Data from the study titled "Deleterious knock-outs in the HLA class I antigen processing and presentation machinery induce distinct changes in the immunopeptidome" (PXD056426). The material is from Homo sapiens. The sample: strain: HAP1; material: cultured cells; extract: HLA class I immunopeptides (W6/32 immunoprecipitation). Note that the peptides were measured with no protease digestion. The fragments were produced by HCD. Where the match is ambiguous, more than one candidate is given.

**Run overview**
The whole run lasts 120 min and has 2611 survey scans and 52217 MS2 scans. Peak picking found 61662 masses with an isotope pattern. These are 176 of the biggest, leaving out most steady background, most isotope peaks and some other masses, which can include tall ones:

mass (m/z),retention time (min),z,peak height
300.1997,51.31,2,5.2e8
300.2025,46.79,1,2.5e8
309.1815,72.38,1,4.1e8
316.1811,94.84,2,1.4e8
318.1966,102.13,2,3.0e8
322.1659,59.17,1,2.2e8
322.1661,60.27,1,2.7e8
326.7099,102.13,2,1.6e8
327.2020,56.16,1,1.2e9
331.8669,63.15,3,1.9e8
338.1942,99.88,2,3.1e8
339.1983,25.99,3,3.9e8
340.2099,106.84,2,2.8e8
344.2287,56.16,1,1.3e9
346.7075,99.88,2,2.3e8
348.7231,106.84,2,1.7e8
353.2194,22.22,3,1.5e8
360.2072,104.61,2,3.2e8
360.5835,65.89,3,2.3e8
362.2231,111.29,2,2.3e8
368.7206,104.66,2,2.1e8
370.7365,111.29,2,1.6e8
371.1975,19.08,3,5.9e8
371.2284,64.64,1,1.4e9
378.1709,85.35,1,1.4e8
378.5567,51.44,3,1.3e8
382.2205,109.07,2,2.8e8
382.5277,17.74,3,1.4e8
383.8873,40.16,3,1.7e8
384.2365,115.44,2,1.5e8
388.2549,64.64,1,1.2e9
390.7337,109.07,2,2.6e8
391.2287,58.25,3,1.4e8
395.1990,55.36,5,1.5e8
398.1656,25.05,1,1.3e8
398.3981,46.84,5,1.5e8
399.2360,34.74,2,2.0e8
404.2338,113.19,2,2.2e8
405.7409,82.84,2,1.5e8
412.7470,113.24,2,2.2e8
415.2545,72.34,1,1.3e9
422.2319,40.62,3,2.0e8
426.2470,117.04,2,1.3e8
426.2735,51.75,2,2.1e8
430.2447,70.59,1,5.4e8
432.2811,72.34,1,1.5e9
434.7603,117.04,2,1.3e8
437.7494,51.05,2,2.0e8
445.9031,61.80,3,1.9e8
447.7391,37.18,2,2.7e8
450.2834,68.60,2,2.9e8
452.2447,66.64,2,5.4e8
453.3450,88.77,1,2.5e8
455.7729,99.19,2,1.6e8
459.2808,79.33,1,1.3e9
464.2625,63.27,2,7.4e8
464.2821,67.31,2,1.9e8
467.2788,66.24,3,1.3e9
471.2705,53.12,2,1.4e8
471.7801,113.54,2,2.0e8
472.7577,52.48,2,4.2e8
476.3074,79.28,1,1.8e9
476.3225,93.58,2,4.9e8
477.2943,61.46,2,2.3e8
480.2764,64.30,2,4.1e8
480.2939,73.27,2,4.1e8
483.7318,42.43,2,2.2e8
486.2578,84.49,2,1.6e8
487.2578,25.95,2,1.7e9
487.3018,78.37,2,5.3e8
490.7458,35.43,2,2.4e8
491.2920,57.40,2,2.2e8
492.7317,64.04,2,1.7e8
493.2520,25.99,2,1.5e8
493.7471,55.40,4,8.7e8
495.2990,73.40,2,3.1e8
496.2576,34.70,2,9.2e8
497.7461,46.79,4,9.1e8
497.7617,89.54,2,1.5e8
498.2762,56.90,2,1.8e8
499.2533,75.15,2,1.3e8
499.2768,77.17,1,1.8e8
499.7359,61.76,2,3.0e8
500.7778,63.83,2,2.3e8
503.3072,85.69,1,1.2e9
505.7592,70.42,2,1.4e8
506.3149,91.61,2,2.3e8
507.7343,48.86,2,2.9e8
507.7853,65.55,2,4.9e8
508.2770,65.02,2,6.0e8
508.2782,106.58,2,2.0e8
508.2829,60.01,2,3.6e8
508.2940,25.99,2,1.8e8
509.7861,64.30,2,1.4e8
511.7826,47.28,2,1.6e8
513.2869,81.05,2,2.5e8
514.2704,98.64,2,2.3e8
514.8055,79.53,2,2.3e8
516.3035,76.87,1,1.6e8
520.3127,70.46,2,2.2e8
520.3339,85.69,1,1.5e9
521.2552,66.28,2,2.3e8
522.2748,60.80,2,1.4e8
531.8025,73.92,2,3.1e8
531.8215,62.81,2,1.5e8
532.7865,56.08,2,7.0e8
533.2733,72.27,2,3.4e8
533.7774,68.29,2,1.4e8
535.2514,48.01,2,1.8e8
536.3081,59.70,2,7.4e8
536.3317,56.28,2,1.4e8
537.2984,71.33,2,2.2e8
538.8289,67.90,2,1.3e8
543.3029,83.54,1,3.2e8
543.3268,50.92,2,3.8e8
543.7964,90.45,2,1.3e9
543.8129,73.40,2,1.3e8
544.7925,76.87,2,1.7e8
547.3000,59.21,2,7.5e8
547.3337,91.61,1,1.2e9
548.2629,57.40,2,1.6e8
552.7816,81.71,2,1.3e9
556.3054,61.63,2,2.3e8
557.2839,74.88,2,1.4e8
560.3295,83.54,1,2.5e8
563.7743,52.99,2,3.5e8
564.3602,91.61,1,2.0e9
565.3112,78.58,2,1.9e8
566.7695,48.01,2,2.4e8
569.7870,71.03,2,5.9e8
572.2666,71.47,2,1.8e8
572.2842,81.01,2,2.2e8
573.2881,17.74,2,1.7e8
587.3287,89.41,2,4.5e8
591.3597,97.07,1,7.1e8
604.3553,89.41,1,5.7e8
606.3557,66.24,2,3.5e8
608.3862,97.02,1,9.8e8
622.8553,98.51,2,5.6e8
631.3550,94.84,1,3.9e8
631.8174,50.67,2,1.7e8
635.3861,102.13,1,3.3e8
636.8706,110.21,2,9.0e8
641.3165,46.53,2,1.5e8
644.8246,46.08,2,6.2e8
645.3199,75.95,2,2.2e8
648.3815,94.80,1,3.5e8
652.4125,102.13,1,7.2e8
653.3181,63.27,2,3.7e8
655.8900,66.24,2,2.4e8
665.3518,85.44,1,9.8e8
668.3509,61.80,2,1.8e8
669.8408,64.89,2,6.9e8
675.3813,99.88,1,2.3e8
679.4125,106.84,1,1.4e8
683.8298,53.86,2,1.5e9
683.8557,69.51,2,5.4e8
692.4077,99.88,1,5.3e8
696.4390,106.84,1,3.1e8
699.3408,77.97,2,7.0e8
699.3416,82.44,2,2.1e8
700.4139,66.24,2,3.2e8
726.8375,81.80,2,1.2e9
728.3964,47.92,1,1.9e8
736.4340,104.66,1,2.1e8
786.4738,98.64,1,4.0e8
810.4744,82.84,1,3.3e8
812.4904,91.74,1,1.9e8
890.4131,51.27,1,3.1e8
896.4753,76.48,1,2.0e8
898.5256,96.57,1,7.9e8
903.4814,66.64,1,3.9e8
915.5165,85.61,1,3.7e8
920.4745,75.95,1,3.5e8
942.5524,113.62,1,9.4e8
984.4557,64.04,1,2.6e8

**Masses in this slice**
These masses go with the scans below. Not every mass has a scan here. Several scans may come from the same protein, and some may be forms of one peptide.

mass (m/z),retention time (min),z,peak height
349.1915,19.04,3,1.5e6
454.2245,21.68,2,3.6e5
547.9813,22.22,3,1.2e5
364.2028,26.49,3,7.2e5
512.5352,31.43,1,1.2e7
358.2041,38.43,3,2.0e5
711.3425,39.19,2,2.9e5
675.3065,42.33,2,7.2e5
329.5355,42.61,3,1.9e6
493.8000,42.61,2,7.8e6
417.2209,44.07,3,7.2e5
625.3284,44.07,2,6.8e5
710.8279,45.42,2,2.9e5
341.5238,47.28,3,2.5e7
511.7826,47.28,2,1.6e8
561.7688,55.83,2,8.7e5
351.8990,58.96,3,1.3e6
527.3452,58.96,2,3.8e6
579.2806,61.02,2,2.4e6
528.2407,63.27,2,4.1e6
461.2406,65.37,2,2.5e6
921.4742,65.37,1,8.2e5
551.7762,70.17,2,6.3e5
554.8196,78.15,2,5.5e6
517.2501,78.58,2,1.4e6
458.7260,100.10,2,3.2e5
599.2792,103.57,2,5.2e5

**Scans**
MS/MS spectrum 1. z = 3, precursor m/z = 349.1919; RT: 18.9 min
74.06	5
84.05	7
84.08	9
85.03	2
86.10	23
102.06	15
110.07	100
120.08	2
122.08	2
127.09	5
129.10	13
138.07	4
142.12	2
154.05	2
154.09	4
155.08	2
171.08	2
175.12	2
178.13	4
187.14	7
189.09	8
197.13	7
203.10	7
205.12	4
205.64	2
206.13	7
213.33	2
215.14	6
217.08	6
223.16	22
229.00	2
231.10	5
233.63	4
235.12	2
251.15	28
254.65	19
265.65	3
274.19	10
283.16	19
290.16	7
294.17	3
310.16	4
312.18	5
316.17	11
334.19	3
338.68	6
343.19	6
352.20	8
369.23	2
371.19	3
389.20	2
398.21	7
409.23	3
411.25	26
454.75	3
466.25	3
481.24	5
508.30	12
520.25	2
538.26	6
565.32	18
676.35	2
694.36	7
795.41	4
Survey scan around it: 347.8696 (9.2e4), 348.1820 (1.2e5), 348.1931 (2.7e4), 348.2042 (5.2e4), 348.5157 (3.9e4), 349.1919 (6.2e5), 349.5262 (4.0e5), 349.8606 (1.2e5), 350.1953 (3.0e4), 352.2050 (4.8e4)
Interpretation: HLTEGPHRV (high)
Protein: Tudor-interacting repair regulator protein (NUDT16L1, Q9BRJ7)
Peak assignments: imm(T) at 74.06; imm(E-H2O) at 84.05; imm(L/I) at 86.10; imm(E) at 102.06; imm(H) at 110.07; GP-CO internal at 127.09; GP internal at 155.08; LT-CO internal at 187.14; LT-H2O internal at 197.13; TE-CO internal at 203.10; y3²⁺ at 206.13; LT internal at 215.14; a2 at 223.16; TE internal at 231.10; PH internal at 235.12; b2 at 251.15; y4²⁺ at 254.65; y2 at 274.19; y5²⁺ at 283.16; HR internal at 294.17; b3-H2O at 334.19; y6-H2O²⁺ at 338.68; prec-H2O³⁺ at 343.19; b3 at 352.20; y7-H2O²⁺ at 389.20; y7²⁺ at 398.21; y3 at 411.25; y8²⁺ at 454.75; b4 at 481.24; y4 at 508.30; b5-H2O at 520.25; b5 at 538.26; y5 at 565.32; y6-H2O at 676.35; y6 at 694.36; y7 at 795.41

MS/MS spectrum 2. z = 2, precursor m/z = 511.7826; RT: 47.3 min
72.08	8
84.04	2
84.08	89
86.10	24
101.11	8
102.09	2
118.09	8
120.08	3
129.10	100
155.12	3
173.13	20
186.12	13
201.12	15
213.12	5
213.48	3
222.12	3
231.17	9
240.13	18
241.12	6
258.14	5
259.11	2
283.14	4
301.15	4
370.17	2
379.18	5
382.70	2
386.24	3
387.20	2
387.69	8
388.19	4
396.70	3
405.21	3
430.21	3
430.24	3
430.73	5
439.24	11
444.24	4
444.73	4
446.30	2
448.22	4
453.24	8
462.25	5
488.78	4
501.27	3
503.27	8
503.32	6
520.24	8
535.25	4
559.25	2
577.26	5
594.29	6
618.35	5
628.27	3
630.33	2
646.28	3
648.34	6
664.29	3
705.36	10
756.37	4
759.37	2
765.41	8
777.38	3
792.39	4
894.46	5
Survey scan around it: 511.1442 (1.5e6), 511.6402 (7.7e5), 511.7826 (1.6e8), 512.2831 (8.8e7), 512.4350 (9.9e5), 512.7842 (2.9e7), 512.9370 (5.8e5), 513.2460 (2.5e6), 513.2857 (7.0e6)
Interpretation: KEFDGKSLV (high)
Protein: Heat shock protein HSP 90-beta (HSP90AB1, P08238) (or a close relative)
Peak assignments: imm(V) at 72.08; imm(K-NH3) at 84.08; imm(L/I) at 86.10; a1 at 101.11; y1 at 118.09; imm(F) at 120.08; y2 at 231.17; b2-H2O at 240.13; b2-NH3 at 241.12; b2 at 258.14; DGK internal at 301.15; GKSL internal at 386.24; b3-H2O at 387.20; b7-H2O²⁺ at 387.69; b3-NH3 at 388.19; b7²⁺ at 396.70; b3 at 405.21; b8-H2O²⁺ at 444.24; b8-NH3²⁺ at 444.73; y4 at 446.30; FDGK internal at 448.22; b8²⁺ at 453.24; prec-NH3²⁺ at 503.27; y5 at 503.32; b4 at 520.24; b5-H2O at 559.25; b5 at 577.26; y6 at 618.35; b6 at 705.36; y7 at 765.41; b7 at 792.39; y8 at 894.46

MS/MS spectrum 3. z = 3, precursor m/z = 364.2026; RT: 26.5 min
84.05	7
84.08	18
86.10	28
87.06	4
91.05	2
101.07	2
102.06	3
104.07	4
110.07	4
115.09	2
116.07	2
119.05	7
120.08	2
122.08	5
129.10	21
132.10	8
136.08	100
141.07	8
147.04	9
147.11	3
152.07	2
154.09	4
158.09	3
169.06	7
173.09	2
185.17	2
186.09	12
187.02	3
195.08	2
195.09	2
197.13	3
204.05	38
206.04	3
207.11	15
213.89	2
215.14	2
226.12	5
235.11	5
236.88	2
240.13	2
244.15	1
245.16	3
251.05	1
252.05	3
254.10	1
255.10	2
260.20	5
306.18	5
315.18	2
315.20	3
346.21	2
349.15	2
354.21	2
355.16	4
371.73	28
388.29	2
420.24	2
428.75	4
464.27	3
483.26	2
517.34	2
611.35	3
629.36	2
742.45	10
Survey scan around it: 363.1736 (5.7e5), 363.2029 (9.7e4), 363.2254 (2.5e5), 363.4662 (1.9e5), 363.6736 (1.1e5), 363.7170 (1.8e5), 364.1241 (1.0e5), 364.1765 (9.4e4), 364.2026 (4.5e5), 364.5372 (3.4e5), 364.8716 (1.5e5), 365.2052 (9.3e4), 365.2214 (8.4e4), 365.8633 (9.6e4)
Interpretation: YANPQEKKL (high)
Protein: Semaphorin-3E (SEMA3E, O15041)
Peak assignments: imm(E-H2O) at 84.05; imm(K-NH3) at 84.08; imm(L/I) at 86.10; imm(N) at 87.06; imm(Q) at 101.07; imm(E) at 102.06; y1 at 132.10; imm(Y) at 136.08; AN-CO internal at 158.09; AN internal at 186.09; a2 at 207.11; PQ internal at 226.12; b2 at 235.11; y2 at 260.20; b3 at 349.15; PQE internal at 355.16; y6²⁺ at 371.73; y3 at 388.29; y7-NH3²⁺ at 420.24; y7²⁺ at 428.75; y8²⁺ at 464.27; PQEK internal at 483.26; y4 at 517.34; PQEKK internal at 611.35; y6 at 742.45

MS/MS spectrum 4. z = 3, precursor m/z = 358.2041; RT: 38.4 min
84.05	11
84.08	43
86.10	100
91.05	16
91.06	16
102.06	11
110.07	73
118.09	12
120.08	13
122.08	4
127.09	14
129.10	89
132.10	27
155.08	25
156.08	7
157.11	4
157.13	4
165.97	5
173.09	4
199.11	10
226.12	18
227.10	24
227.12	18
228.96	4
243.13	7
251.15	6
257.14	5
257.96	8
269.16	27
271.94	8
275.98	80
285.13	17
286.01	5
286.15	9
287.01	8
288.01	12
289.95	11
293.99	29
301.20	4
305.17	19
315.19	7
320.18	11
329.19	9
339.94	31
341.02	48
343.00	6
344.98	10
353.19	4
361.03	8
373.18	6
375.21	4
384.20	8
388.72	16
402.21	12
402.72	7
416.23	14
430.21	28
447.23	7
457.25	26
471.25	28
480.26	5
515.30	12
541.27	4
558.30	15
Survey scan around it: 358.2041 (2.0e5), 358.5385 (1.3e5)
Interpretation: RESGKVFHL (high)
Protein: Zinc finger protein 117 (ZNF117, Q03924)
Peak assignments: imm(E-H2O) at 84.05; imm(K-NH3) at 84.08; imm(L/I) at 86.10; imm(E) at 102.06; imm(H) at 110.07; imm(F) at 120.08; y1 at 132.10; y2-H2O at 251.15; y2 at 269.16; b2 at 286.15; b6-H2O²⁺ at 320.18; b6²⁺ at 329.19; b3 at 373.18; VFH internal at 384.20; a4 at 402.21; b7²⁺ at 402.72; y3 at 416.23; b4 at 430.21; b8²⁺ at 471.25; y4 at 515.30; b5-NH3 at 541.27; b5 at 558.30

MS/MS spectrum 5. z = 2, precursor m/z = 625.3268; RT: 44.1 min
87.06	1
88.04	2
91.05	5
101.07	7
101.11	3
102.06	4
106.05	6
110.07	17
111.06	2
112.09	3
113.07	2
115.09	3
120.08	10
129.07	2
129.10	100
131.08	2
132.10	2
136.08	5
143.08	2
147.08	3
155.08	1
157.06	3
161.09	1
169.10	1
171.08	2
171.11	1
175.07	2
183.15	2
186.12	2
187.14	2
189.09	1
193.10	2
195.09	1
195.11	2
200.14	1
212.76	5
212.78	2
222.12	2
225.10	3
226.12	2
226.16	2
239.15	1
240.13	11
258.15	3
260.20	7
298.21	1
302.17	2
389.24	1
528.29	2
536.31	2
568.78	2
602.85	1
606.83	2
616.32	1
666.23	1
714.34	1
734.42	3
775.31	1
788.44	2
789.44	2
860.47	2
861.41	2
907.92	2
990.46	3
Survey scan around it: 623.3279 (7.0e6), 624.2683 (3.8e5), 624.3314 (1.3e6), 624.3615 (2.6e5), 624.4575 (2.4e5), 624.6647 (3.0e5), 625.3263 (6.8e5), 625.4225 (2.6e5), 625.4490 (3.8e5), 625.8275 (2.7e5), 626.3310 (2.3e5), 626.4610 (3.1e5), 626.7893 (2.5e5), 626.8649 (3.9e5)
Interpretation: KEQEAQFEKL (high)
Protein: Catenin delta-1 (CTNND1, O60716)
Peak assignments: imm(Q) at 101.07; a1 at 101.11; imm(E) at 102.06; imm(F) at 120.08; y1 at 132.10; b2-H2O at 240.13; b2 at 258.15; y2 at 260.20; y3 at 389.24; y4 at 536.31; prec-H2O²⁺ at 616.32; b6 at 714.34; b7 at 861.41; b8 at 990.46

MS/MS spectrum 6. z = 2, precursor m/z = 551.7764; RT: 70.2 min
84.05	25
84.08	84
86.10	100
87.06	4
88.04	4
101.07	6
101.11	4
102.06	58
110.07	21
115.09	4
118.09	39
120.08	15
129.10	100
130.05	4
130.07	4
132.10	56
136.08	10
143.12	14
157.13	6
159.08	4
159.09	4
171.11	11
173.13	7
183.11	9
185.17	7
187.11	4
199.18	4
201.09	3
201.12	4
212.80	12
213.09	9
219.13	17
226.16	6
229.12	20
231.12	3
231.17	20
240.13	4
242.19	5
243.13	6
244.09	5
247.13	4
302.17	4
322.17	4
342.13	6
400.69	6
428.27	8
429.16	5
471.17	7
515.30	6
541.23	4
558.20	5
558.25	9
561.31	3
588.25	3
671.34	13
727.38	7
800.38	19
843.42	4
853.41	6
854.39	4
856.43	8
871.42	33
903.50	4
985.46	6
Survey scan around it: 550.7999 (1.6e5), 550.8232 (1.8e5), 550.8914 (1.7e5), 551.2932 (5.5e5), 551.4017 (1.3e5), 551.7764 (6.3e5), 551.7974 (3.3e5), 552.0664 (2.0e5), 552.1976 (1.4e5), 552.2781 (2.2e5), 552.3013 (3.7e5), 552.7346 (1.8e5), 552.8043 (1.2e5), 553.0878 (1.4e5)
Interpretation: KLWSPDEEV (high)
Protein: Sister chromatid cohesion protein PDS5 homolog A (PDS5A, Q29RF7)
Peak assignments: imm(E-H2O) at 84.05; imm(K-NH3) at 84.08; imm(L/I) at 86.10; imm(D) at 88.04; a1 at 101.11; imm(E) at 102.06; y1 at 118.09; imm(W) at 159.09; y2-H2O at 229.12; b2 at 242.19; y2 at 247.13; PDE internal at 342.13; b3 at 428.27; SPDE internal at 429.16; PDEE internal at 471.17; b4 at 515.30; y5 at 588.25; b6 at 727.38; b7 at 856.43; b8 at 985.46

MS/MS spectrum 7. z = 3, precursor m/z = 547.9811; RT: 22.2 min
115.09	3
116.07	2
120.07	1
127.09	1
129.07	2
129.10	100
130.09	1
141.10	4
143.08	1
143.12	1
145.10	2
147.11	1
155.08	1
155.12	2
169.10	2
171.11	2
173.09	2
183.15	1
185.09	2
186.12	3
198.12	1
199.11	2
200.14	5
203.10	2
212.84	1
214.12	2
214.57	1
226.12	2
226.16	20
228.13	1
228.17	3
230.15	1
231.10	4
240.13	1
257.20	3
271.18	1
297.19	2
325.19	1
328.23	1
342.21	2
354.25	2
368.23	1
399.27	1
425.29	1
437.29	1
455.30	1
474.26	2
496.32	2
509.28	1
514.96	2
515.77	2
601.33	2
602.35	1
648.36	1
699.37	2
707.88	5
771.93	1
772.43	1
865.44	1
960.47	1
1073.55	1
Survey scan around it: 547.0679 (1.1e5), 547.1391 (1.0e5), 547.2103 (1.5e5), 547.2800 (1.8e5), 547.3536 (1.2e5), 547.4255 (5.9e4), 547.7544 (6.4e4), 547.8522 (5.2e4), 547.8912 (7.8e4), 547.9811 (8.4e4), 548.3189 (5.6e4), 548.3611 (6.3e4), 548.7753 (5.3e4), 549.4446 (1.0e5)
Interpretation: VKNVKLNEDKPKET (fairly high)
Protein: Peptidyl-prolyl cis-trans isomerase FKBP3 (FKBP3, Q00688)
Peak assignments: y1 at 120.07; b2 at 228.17; y2-H2O at 231.10; b3-NH3 at 325.19; b3 at 342.21; y4 at 474.26; y13³⁺ at 514.96; y10²⁺ at 601.33; y5 at 602.35; y6-H2O at 699.37; y12²⁺ at 707.88; y13²⁺ at 771.93; y13²⁺ 13C at 772.43; y8 at 960.47; y9 at 1073.55

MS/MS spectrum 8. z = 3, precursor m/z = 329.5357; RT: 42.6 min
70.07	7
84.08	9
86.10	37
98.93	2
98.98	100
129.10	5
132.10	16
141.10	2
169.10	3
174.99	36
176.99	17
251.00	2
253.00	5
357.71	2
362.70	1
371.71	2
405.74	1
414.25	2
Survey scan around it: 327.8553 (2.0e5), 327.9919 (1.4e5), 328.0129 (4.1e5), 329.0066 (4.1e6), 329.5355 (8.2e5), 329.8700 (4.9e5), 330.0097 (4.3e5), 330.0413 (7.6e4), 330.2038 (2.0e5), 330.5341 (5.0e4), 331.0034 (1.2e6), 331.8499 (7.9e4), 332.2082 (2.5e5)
Interpretation: KESKTPAIL (fairly high)
Protein: Catenin delta-1 (CTNND1, O60716)
Peak assignments: imm(P) at 70.07; imm(K-NH3) at 84.08; imm(L/I) at 86.10; y1 at 132.10; b7-H2O²⁺ at 362.70; b7²⁺ at 371.71

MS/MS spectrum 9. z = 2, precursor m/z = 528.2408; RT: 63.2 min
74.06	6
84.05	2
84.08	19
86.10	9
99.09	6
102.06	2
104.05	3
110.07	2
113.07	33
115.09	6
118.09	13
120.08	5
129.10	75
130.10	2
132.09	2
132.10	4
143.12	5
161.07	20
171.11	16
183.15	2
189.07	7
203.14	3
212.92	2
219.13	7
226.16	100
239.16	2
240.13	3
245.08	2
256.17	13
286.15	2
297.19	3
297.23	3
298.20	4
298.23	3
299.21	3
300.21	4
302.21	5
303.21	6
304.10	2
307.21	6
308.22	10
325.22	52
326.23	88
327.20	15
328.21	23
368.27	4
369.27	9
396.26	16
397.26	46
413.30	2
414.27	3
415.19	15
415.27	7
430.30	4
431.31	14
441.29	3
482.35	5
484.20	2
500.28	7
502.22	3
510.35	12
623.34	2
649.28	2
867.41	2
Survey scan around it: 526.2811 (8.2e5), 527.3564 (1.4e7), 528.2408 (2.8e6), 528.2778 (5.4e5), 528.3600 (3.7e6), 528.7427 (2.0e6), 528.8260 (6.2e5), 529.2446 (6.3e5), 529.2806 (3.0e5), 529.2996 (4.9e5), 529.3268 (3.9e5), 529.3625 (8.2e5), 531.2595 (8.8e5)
Interpretation: GMDEKEFTV (fairly high)
Protein: Chromodomain-helicase-DNA-binding protein 8 (CHD8, Q9HCK8)
Peak assignments: imm(T) at 74.06; imm(E-H2O) at 84.05; imm(K-NH3) at 84.08; imm(E) at 102.06; imm(M) at 104.05; y1 at 118.09; imm(F) at 120.08; a2 at 161.07; b2 at 189.07; y2 at 219.13; b3 at 304.10; y5 at 623.34; y7 at 867.41

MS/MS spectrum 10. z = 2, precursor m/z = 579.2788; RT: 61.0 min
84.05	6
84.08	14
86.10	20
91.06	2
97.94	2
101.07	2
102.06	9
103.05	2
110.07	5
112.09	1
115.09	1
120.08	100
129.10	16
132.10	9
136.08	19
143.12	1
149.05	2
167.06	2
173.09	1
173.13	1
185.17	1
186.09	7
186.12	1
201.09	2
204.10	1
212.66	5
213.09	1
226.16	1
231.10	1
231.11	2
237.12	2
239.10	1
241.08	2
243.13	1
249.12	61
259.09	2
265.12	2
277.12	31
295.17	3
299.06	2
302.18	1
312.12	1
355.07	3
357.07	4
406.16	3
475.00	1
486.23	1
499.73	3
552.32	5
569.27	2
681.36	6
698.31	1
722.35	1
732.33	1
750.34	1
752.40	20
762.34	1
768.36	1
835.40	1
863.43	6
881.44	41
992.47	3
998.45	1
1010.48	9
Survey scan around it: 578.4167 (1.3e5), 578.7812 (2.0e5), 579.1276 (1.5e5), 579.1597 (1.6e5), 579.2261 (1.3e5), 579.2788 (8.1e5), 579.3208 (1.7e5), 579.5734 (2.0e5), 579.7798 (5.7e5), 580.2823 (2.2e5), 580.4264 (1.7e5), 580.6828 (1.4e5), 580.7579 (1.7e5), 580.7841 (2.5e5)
Interpretation: FEEAERTYL (high)
Protein: WD repeat-containing protein 35 (WDR35, Q9P2L0)
Peak assignments: imm(E-H2O) at 84.05; imm(L/I) at 86.10; imm(E) at 102.06; imm(R-NH3) at 112.09; imm(F) at 120.08; y1 at 132.10; imm(Y) at 136.08; EA-CO internal at 173.09; EA internal at 201.09; EE-CO internal at 231.10; TY-CO internal at 237.12; EE-H2O internal at 241.08; a2 at 249.12; EE internal at 259.09; TY internal at 265.12; b2 at 277.12; y2 at 295.17; b3 at 406.16; EAER internal at 486.23; y4 at 552.32; y5 at 681.36; y6 at 752.40; b6 at 762.34; y7-H2O at 863.43; y7 at 881.44; y8-H2O at 992.47; y8 at 1010.48

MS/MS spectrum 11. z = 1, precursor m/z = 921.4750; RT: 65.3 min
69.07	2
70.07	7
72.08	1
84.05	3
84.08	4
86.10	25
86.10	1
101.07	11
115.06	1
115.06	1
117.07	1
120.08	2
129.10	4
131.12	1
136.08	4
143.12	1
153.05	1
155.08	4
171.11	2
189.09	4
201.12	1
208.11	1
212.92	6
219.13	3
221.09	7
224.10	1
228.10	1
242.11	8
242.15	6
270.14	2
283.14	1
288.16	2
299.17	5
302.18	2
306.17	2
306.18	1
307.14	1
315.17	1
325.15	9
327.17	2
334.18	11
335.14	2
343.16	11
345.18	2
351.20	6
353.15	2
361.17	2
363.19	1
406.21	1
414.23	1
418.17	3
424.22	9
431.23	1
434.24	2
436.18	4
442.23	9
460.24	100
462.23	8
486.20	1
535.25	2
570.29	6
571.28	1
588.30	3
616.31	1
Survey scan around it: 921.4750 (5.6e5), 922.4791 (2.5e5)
Interpretation: YGIQPGSTV (high)
Protein: Ubiquitin-like protein 7 (UBL7, Q96S82)
Peak assignments: imm(P) at 70.07; imm(V) at 72.08; imm(Q-NH3) at 84.05; imm(L/I) at 86.10; imm(Q) at 101.07; imm(Y) at 136.08; GI-CO internal at 143.12; PG internal at 155.08; GI internal at 171.11; ST internal at 189.09; y2-H2O at 201.12; y2 at 219.13; b2 at 221.09; PGS-H2O internal at 224.10; PGS internal at 242.11; IQ internal at 242.15; QPG internal at 283.14; y3-H2O at 288.16; GIQ internal at 299.17; y3 at 306.17; a3 at 306.18; b3 at 334.18; PGST internal at 343.16; y4-H2O at 345.18; y4 at 363.19; a4 at 434.24; y5-H2O at 442.23; y5 at 460.24; b4 at 462.23; y6-H2O at 570.29; y6 at 588.30; b6 at 616.31

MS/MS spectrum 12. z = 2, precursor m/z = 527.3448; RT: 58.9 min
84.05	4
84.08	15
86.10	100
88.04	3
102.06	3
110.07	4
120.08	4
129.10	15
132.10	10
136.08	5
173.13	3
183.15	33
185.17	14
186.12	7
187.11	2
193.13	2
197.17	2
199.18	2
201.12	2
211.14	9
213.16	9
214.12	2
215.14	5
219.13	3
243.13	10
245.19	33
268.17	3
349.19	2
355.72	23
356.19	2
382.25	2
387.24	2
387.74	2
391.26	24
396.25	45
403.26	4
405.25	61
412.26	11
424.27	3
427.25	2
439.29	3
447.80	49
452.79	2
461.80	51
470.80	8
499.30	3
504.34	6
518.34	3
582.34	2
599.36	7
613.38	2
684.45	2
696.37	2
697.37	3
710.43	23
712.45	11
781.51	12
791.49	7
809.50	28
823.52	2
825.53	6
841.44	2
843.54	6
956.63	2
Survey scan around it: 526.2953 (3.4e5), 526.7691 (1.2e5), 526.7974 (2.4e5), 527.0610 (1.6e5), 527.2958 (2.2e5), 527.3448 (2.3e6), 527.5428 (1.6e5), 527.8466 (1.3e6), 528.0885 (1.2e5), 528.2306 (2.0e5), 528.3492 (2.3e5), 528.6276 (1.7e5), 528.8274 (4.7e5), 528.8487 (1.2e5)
Interpretation: PIGRGTKVIL (high)
Protein: Heat shock protein HSP 90-beta (HSP90AB1, P08238) (or a close relative)
Peak assignments: imm(K-NH3) at 84.08; imm(L/I) at 86.10; y1 at 132.10; a2 at 183.15; VI-CO internal at 185.17; b2-H2O at 193.13; b2 at 211.14; VI internal at 213.16; y2 at 245.19; b3 at 268.17; b7²⁺ at 355.72; b8-H2O²⁺ at 396.25; b8²⁺ at 405.25; b4 at 424.27; b9-H2O²⁺ at 452.79; b9²⁺ at 461.80; prec-H2O²⁺ at 518.34; b6 at 582.34; b7 at 710.43; a8 at 781.51; b8-H2O at 791.49; b8 at 809.50; y8-H2O at 825.53; y8 at 843.54; y9 at 956.63

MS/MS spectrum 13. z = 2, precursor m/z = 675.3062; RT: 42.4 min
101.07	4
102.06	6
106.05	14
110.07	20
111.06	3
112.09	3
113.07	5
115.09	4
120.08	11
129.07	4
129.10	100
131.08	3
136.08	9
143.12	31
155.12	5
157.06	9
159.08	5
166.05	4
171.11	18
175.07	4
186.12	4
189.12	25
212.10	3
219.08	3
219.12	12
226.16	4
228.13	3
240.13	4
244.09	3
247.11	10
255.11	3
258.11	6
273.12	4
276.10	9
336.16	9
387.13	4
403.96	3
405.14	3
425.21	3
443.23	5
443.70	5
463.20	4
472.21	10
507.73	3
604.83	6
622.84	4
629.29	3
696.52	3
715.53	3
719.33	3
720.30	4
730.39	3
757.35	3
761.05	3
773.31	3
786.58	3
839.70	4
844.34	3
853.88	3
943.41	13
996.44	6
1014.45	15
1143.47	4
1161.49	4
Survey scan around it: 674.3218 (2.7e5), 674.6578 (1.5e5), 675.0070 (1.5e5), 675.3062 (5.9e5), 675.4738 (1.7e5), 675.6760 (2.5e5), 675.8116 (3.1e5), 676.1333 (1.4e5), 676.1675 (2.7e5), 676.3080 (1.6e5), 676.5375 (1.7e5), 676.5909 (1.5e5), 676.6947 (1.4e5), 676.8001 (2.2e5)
Interpretation: AVGGSAGEQEGAM(ox)VA (high)
Protein: Heterogeneous nuclear ribonucleoprotein D0 (HNRNPD, Q14103)
Peak assignments: imm(Q) at 101.07; imm(E) at 102.06; a2 at 143.12; b2 at 171.11; y2 at 189.12; b3 at 228.13; AGE internal at 258.11; GGSA internal at 273.12; GAM(ox) internal at 276.10; y3 at 336.16; EGAM(ox) internal at 405.14; b6-H2O at 425.21; b6 at 443.23; b8 at 629.29; b9 at 757.35; b11 at 943.41; b12-H2O at 996.44; b12 at 1014.45; b13-H2O at 1143.47; b13 at 1161.49

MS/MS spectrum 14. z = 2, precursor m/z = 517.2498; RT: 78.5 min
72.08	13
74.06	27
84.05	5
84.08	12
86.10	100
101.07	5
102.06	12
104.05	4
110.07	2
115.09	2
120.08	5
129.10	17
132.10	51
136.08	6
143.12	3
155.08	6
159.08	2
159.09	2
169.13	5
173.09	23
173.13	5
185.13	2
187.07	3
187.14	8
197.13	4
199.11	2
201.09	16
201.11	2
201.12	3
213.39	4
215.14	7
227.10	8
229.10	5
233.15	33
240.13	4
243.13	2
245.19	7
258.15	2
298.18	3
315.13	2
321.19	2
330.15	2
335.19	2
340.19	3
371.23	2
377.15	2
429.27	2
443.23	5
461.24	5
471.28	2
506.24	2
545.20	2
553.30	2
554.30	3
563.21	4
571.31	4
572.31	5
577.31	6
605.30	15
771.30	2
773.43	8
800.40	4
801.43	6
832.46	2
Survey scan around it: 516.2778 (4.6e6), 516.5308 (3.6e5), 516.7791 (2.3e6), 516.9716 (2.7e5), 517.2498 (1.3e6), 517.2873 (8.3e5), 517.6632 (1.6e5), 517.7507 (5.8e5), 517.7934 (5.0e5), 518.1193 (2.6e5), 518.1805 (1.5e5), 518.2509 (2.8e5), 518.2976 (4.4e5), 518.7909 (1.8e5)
Interpretation: GEQM(ox)TPELL (high)
Protein: Chromodomain-helicase-DNA-binding protein 8 (CHD8, Q9HCK8)
Peak assignments: imm(T) at 74.06; imm(E-H2O) at 84.05; imm(L/I) at 86.10; imm(Q) at 101.07; imm(E) at 102.06; imm(M) at 104.05; y1 at 132.10; a2 at 159.08; b2 at 187.07; y2 at 245.19; b3 at 315.13; PEL internal at 340.19; QM(ox)T internal at 377.15; y4 at 471.28; b5-H2O at 545.20; b5 at 563.21; b7-H2O at 771.30

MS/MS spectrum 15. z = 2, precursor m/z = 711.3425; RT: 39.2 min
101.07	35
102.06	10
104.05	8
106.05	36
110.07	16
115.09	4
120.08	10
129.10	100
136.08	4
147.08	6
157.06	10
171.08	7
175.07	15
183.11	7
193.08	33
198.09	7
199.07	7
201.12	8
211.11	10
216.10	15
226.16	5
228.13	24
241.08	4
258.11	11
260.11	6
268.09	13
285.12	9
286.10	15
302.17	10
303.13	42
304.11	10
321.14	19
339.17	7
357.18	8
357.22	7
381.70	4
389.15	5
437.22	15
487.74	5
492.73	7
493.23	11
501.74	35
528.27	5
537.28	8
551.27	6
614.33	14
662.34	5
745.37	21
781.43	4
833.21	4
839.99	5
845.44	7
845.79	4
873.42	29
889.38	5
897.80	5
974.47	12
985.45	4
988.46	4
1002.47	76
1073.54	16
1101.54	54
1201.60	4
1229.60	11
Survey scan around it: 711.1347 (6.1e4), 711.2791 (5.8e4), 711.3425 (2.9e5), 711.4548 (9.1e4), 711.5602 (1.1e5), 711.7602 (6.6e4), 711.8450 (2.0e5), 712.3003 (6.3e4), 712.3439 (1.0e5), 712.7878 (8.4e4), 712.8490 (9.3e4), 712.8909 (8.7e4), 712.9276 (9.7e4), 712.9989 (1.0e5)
Interpretation: LSRQEMQEVQSS (high)
Protein: Heterogeneous nuclear ribonucleoproteins A2/B1 (HNRNPA2B1, P22626)
Peak assignments: imm(Q) at 101.07; imm(E) at 102.06; imm(M) at 104.05; y1 at 106.05; y2-H2O at 175.07; b2-H2O at 183.11; y2 at 193.08; QS-H2O internal at 198.09; b2 at 201.12; QS internal at 216.10; VQ internal at 228.13; QE internal at 258.11; MQ internal at 260.11; y3-H2O at 303.13; y3-NH3 at 304.11; y3 at 321.14; QEV-H2O internal at 339.17; QEV internal at 357.18; b3 at 357.22; QEM internal at 389.15; b7²⁺ at 437.22; b8-H2O²⁺ at 492.73; b8-NH3²⁺ at 493.23; b8²⁺ at 501.74; b9²⁺ at 551.27; b5 at 614.33; b6 at 745.37; a7 at 845.44; b7 at 873.42; a8 at 974.47; b8-NH3 at 985.45; b8 at 1002.47; a9 at 1073.54; b9 at 1101.54; a10 at 1201.60; b10 at 1229.60

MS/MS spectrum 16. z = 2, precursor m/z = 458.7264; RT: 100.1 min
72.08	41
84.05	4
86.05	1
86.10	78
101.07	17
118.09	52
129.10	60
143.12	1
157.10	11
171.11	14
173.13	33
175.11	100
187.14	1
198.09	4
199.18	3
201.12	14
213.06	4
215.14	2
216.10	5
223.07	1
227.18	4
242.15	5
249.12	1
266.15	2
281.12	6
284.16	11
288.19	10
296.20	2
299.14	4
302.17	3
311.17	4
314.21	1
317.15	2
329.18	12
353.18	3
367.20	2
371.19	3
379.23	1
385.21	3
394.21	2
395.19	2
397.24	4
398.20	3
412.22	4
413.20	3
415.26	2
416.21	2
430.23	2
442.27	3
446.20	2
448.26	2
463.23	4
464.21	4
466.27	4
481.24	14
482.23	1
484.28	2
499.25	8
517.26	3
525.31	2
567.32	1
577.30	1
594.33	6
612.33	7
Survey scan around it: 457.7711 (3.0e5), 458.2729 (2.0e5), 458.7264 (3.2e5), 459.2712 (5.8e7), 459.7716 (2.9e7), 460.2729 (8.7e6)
Interpretation: none found

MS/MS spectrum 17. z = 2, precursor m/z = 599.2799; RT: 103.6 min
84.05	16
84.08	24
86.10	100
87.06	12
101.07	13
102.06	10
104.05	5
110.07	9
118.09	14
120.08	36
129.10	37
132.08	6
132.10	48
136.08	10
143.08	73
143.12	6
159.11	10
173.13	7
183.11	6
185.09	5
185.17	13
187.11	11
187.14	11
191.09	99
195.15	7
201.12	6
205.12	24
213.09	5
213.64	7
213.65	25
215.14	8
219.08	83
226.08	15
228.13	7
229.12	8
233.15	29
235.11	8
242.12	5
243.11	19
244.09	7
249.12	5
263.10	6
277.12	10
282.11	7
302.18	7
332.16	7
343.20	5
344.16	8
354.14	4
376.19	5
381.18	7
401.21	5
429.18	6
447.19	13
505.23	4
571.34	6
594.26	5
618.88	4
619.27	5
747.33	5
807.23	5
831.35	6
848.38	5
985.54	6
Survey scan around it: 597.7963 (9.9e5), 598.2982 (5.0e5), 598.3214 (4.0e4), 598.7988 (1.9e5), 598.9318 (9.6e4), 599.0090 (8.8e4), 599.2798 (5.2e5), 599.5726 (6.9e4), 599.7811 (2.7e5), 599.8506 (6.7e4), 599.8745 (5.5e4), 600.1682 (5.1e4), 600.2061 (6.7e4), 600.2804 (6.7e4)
Interpretation: SMLDFENQTL (high)
Protein: Caprin-1 (CAPRIN1, Q14444)
Peak assignments: imm(E-H2O) at 84.05; imm(L/I) at 86.10; imm(N) at 87.06; imm(Q) at 101.07; imm(E) at 102.06; imm(M) at 104.05; imm(F) at 120.08; y1 at 132.10; a2 at 191.09; LD-CO internal at 201.12; y2-H2O at 215.14; b2 at 219.08; EN-H2O internal at 226.08; LD internal at 229.12; y2 at 233.15; DF-CO internal at 235.11; NQ internal at 243.11; EN internal at 244.09; FE-CO internal at 249.12; DF internal at 263.10; FE internal at 277.12; b3 at 332.16; y3-H2O at 343.20; NQT internal at 344.16; LDF internal at 376.19; b4-H2O at 429.18; b4 at 447.19; LDFE internal at 505.23; b5 at 594.26; y7-H2O at 848.38

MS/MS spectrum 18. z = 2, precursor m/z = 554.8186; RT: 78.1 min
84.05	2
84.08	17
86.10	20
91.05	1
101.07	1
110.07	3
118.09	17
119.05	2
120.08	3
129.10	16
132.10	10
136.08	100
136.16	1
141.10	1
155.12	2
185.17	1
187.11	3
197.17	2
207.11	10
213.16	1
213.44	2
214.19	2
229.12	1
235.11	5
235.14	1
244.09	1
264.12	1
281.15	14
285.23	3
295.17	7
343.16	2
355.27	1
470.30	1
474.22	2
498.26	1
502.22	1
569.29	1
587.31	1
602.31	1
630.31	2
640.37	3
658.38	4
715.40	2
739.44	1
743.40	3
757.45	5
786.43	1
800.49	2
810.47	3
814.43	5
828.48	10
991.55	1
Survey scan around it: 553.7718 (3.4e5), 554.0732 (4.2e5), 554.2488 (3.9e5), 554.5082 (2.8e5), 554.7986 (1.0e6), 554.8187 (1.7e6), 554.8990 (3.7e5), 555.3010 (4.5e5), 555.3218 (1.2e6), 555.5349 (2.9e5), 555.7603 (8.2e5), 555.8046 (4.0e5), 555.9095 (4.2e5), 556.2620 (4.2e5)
Interpretation: KILDTSVAYV (high)
Protein: Kinesin-like protein KIF1B (KIF1B, O60333)
Peak assignments: imm(K-NH3) at 84.08; imm(L/I) at 86.10; y1 at 118.09; imm(Y) at 136.08; SV internal at 187.11; AY-CO internal at 207.11; a2 at 214.19; LD internal at 229.12; AY internal at 235.11; y2 at 281.15; b3 at 355.27; b4 at 470.30; b6-H2O at 640.37; b6 at 658.38; b7-H2O at 739.44; b7 at 757.45; a8 at 800.49; b8-H2O at 810.47; b8 at 828.48; b9 at 991.55

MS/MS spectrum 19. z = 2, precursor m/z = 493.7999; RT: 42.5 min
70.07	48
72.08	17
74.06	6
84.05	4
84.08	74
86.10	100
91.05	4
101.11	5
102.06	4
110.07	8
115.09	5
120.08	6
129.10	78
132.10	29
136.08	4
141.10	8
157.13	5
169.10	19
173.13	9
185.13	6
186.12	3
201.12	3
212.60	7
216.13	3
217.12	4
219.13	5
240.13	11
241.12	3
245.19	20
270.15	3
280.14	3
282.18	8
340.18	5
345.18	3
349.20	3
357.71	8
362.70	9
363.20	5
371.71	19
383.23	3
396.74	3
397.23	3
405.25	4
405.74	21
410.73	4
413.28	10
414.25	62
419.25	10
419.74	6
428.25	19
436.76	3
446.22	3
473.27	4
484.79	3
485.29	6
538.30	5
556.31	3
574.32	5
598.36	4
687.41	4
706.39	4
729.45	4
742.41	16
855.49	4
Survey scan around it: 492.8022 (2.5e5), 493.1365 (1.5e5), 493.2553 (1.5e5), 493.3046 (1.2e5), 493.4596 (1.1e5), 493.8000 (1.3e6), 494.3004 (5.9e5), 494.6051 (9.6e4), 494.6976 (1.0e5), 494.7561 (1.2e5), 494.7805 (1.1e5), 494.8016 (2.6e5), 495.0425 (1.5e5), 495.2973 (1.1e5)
Interpretation: KESKTPAIL (high)
Protein: Catenin delta-1 (CTNND1, O60716)
Peak assignments: imm(P) at 70.07; imm(T) at 74.06; imm(E-H2O) at 84.05; imm(K-NH3) at 84.08; imm(L/I) at 86.10; a1 at 101.11; imm(E) at 102.06; y1 at 132.10; PA-CO internal at 141.10; AI-CO internal at 157.13; PA internal at 169.10; AI internal at 185.13; SK internal at 216.13; b2-H2O at 240.13; b2-NH3 at 241.12; y2 at 245.19; TPA internal at 270.15; PAI internal at 282.18; b3 at 345.18; b7-H2O²⁺ at 362.70; b7-NH3²⁺ at 363.20; b7²⁺ at 371.71; TPAI internal at 383.23; y4 at 413.28; b8-H2O²⁺ at 419.25; b8-NH3²⁺ at 419.74; b8²⁺ at 428.25; ESKT internal at 446.22; b4 at 473.27; prec-H2O²⁺ at 484.79; prec-NH3²⁺ at 485.29; b5-H2O at 556.31; b5 at 574.32; y7 at 729.45; b7 at 742.41; b8 at 855.49

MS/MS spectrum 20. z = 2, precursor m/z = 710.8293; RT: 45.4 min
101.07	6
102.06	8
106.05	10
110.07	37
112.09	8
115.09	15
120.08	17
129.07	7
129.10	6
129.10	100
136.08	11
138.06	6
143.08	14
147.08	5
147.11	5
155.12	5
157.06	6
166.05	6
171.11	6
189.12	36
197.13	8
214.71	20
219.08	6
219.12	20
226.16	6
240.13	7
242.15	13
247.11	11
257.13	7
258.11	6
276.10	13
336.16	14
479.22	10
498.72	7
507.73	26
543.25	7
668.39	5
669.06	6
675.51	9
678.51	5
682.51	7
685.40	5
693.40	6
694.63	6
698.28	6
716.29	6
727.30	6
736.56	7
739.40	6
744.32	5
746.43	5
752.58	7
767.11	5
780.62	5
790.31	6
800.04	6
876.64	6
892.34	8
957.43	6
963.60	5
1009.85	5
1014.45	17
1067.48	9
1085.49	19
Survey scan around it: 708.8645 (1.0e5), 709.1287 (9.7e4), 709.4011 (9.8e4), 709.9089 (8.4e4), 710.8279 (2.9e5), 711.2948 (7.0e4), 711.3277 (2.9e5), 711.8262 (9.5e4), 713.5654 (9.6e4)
Relative to scan 13, this peptide measures about 71.05 Da heavier. Recurring here: that scan's y2 and y3. Moved by the same mass: scan 13's b11 to 1014.45 (b12 here), b12 to 1085.49 (b13 here).
Interpretation: AAVGGSAGEQEGAM(ox)VA (fairly high)
Protein: Heterogeneous nuclear ribonucleoprotein D0 (HNRNPD, Q14103)
Peak assignments: imm(Q) at 101.07; imm(E) at 102.06; a2 at 115.09; b2 at 143.08; y2-H2O at 171.11; y2 at 189.12; b3 at 242.15; AGE internal at 258.11; GAM(ox) internal at 276.10; y3 at 336.16; b11 at 957.43; b12 at 1014.45; b13-H2O at 1067.48; b13 at 1085.49

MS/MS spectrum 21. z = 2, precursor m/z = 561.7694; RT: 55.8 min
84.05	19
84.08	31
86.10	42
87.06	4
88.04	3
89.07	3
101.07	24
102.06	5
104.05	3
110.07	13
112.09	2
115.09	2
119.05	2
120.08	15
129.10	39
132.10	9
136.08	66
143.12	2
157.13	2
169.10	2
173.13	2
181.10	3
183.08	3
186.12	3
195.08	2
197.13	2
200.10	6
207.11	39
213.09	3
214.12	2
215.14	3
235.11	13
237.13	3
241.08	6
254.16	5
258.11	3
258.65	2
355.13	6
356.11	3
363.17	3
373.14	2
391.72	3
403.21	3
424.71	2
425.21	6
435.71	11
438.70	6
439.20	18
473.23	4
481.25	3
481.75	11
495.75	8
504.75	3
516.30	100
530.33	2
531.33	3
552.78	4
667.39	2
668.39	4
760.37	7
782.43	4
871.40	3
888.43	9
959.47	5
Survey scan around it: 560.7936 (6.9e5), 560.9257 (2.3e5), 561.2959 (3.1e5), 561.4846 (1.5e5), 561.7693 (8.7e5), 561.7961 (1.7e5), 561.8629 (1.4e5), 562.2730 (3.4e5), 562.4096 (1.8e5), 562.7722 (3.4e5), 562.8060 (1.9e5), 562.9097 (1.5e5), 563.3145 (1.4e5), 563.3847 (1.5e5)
Interpretation: YAQEDPRML (high)
Protein: Ribosomal protein S6 kinase delta-1 (RPS6KC1, Q96S38)
Peak assignments: imm(E-H2O) at 84.05; imm(L/I) at 86.10; imm(D) at 88.04; imm(Q) at 101.07; imm(E) at 102.06; imm(M) at 104.05; imm(R-NH3) at 112.09; y1 at 132.10; imm(Y) at 136.08; AQ internal at 200.10; a2 at 207.11; DP internal at 213.09; b2 at 235.11; PR internal at 254.16; QE internal at 258.11; y4²⁺ at 258.65; QED-H2O internal at 355.13; b3 at 363.17; QED internal at 373.14; y7-H2O²⁺ at 435.71; y4 at 516.30; y6 at 760.37; y7-NH3 at 871.40; y7 at 888.43; y8 at 959.47

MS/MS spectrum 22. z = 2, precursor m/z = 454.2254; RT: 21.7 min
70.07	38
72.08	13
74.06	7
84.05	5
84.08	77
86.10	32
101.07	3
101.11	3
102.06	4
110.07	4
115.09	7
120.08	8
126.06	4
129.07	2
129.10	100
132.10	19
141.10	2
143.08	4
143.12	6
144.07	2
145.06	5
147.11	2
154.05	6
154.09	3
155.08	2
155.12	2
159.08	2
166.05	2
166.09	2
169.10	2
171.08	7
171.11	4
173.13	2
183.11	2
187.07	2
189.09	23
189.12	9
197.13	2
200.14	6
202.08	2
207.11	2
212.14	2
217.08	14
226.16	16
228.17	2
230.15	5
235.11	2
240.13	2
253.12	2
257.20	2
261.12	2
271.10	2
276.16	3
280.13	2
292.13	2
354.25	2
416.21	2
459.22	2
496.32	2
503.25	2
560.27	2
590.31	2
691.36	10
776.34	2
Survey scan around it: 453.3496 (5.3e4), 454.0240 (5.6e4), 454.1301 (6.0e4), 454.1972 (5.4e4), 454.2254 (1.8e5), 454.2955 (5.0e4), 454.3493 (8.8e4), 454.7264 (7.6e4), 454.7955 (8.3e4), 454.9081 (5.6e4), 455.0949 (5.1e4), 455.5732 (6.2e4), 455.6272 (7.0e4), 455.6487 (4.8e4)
Interpretation: SETKGESGL (high)
Protein: Ribosomal protein S6 kinase delta-1 (RPS6KC1, Q96S38)
Peak assignments: imm(T) at 74.06; imm(E-H2O) at 84.05; imm(K-NH3) at 84.08; imm(L/I) at 86.10; imm(K) at 101.11; imm(E) at 102.06; y1 at 132.10; y2-H2O at 171.11; a2 at 189.09; y2 at 189.12; b2 at 217.08; y3 at 276.16; ETKG internal at 416.21; b5 at 503.25; y6 at 590.31; y7 at 691.36; b8 at 776.34

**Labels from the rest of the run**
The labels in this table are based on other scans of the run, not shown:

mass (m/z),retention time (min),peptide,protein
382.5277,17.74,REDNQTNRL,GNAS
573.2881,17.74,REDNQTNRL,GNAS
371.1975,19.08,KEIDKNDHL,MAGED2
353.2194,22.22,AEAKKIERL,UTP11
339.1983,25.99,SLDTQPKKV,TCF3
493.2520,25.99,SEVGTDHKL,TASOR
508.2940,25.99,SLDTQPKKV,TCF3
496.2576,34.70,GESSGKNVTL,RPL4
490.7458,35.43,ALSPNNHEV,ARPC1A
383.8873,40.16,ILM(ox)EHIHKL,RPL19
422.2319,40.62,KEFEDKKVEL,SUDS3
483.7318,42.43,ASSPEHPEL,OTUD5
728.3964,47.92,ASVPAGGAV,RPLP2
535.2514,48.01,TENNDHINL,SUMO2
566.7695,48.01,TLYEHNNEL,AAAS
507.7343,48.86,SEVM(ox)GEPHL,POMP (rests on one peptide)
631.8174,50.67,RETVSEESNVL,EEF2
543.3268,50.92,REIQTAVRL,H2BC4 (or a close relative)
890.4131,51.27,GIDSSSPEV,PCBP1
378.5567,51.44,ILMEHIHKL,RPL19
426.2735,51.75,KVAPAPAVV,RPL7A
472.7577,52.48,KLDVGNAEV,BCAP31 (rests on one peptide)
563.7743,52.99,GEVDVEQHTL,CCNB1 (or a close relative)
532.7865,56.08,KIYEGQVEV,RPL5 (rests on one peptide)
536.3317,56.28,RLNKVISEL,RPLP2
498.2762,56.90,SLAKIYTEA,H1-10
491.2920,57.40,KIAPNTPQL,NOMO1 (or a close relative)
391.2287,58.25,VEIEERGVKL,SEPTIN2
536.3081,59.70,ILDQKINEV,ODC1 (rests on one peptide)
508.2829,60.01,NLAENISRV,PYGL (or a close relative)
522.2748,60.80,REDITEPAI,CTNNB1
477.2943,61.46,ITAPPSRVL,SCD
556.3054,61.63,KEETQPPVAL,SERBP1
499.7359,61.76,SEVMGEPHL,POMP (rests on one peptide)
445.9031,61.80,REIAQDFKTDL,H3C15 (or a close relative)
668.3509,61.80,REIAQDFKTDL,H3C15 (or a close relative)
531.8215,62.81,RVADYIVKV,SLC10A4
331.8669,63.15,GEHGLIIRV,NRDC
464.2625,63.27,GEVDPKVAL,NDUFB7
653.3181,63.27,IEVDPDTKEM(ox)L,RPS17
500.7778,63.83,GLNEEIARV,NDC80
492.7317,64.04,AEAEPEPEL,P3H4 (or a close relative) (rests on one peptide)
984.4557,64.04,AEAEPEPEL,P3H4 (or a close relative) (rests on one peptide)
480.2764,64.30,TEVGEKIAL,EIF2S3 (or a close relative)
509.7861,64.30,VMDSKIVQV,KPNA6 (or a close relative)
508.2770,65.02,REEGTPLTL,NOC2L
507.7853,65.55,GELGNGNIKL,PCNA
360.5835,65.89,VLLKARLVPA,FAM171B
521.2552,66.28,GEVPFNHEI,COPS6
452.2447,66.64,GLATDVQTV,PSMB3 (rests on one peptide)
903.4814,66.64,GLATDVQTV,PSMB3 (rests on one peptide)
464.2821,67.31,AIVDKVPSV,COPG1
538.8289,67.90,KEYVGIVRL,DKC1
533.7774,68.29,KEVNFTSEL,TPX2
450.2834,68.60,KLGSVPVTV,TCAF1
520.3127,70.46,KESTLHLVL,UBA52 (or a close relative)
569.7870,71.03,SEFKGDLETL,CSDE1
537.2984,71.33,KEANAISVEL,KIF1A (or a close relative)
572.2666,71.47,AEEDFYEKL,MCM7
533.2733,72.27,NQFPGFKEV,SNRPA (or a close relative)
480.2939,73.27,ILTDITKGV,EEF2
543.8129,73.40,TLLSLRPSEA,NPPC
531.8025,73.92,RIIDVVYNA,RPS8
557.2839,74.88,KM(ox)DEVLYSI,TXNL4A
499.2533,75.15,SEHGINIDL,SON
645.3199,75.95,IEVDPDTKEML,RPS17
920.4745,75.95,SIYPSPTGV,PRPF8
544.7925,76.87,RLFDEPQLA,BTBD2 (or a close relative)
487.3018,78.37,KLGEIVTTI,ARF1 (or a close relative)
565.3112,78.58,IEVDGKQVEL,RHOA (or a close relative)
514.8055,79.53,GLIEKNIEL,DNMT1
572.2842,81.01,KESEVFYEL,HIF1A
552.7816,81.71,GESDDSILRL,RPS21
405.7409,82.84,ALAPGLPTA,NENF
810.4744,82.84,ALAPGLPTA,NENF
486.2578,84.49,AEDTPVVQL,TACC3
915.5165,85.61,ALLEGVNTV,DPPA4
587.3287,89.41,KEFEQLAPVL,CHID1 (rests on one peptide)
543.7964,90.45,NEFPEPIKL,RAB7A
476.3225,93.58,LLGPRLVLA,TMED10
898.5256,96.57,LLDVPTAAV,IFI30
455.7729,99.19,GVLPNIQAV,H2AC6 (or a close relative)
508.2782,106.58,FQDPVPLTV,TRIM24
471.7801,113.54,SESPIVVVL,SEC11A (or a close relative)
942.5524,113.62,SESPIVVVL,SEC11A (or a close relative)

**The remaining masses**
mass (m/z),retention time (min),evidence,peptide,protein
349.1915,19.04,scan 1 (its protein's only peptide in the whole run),HLTEGPHRV,NUDT16L1 (rests on one peptide)
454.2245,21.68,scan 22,SETKGESGL,RPS6KC1
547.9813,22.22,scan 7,VKNVKLNEDKPKET,FKBP3
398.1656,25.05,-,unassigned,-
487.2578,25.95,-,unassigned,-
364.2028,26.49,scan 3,YANPQEKKL,SEMA3E
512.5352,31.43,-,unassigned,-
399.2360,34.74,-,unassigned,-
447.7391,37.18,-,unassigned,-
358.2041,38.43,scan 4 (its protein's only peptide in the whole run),RESGKVFHL,ZNF117 (rests on one peptide)
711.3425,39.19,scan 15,LSRQEMQEVQSS,HNRNPA2B1
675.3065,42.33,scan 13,AVGGSAGEQEGAM(ox)VA,HNRNPD
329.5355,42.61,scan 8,KESKTPAIL,CTNND1
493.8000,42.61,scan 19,KESKTPAIL,CTNND1
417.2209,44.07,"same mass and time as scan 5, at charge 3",KEQEAQFEKL,CTNND1
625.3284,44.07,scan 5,KEQEAQFEKL,CTNND1
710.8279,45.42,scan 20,AAVGGSAGEQEGAM(ox)VA,HNRNPD
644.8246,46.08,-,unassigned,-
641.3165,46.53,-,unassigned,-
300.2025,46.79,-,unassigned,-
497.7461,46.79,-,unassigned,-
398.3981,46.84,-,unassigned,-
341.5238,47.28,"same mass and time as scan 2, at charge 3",KEFDGKSLV,HSP90AB1 (or a close relative)
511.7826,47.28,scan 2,KEFDGKSLV,HSP90AB1 (or a close relative)
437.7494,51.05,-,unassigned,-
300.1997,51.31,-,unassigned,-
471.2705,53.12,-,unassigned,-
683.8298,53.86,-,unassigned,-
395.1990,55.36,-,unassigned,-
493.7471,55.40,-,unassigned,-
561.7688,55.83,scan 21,YAQEDPRML,RPS6KC1
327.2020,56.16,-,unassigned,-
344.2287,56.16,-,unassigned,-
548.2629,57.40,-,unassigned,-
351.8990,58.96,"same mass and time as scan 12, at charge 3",PIGRGTKVIL,HSP90AB1 (or a close relative)
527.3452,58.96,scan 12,PIGRGTKVIL,HSP90AB1 (or a close relative)
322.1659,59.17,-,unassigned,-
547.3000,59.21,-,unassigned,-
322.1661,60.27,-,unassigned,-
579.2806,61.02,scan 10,FEEAERTYL,WDR35
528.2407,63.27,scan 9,GMDEKEFTV,CHD8
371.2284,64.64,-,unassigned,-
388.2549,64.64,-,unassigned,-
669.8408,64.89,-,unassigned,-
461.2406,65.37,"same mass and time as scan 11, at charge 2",YGIQPGSTV,UBL7
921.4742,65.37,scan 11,YGIQPGSTV,UBL7
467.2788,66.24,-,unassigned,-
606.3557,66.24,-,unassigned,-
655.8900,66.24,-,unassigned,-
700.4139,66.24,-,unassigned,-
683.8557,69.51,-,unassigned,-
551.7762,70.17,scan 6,KLWSPDEEV,PDS5A
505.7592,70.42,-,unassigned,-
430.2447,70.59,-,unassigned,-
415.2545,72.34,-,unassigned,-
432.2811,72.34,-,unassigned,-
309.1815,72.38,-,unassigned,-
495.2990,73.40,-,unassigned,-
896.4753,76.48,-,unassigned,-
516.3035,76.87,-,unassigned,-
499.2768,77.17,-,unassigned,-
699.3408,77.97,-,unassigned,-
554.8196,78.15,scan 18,KILDTSVAYV,KIF1B
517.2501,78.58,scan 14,GEQM(ox)TPELL,CHD8
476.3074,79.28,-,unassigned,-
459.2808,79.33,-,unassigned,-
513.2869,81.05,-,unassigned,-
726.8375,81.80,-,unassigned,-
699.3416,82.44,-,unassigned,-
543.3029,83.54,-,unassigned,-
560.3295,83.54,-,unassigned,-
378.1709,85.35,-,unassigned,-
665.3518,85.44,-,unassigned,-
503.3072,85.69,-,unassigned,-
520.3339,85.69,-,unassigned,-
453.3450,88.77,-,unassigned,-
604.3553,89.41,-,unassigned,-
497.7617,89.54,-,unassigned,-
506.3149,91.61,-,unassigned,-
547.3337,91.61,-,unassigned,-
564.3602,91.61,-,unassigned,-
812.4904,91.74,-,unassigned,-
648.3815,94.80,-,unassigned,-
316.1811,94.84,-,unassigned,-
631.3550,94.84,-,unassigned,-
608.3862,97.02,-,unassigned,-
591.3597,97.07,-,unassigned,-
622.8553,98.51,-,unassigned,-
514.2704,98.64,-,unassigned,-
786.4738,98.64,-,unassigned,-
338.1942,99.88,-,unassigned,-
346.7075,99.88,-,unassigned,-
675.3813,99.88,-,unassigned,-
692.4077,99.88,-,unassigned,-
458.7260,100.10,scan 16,unassigned,-
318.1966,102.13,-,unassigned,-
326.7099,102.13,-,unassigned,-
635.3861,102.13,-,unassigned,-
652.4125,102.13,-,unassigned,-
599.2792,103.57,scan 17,SMLDFENQTL,CAPRIN1
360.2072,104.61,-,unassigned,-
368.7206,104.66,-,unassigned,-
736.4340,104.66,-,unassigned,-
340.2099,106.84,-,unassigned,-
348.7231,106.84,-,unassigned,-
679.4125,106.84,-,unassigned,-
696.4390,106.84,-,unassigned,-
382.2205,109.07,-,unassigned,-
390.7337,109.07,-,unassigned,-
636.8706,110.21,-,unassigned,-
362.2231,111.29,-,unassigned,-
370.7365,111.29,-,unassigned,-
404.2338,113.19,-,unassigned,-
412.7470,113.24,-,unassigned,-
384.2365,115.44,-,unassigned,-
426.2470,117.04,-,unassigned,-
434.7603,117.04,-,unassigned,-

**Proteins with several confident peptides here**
- Scans 2 and 12: 2 peptides of Heat shock protein HSP 90-beta (HSP90AB1, P08238). These scans cover residues 174-183 and 526-534 of its 724 residues. Each could also come from a close relative.
- Scans 5, 8 and 19: 2 peptides of Catenin delta-1 (CTNND1, O60716). These scans cover residues 17-26 and 673-681 of its 968 residues.
- Scans 9 and 14: 2 peptides of Chromodomain-helicase-DNA-binding protein 8 (CHD8, Q9HCK8). These scans cover residues 2135-2143 and 2245-2253 of its 2581 residues.
- Scans 13 and 20: 2 peptides of Heterogeneous nuclear ribonucleoprotein D0 (HNRNPD, Q14103). These scans cover residues 17-32 of its 355 residues.
- Scans 21 and 22: 2 peptides of Ribosomal protein S6 kinase delta-1 (RPS6KC1, Q96S38). These scans cover residues 768-776 and 866-874 of its 1066 residues.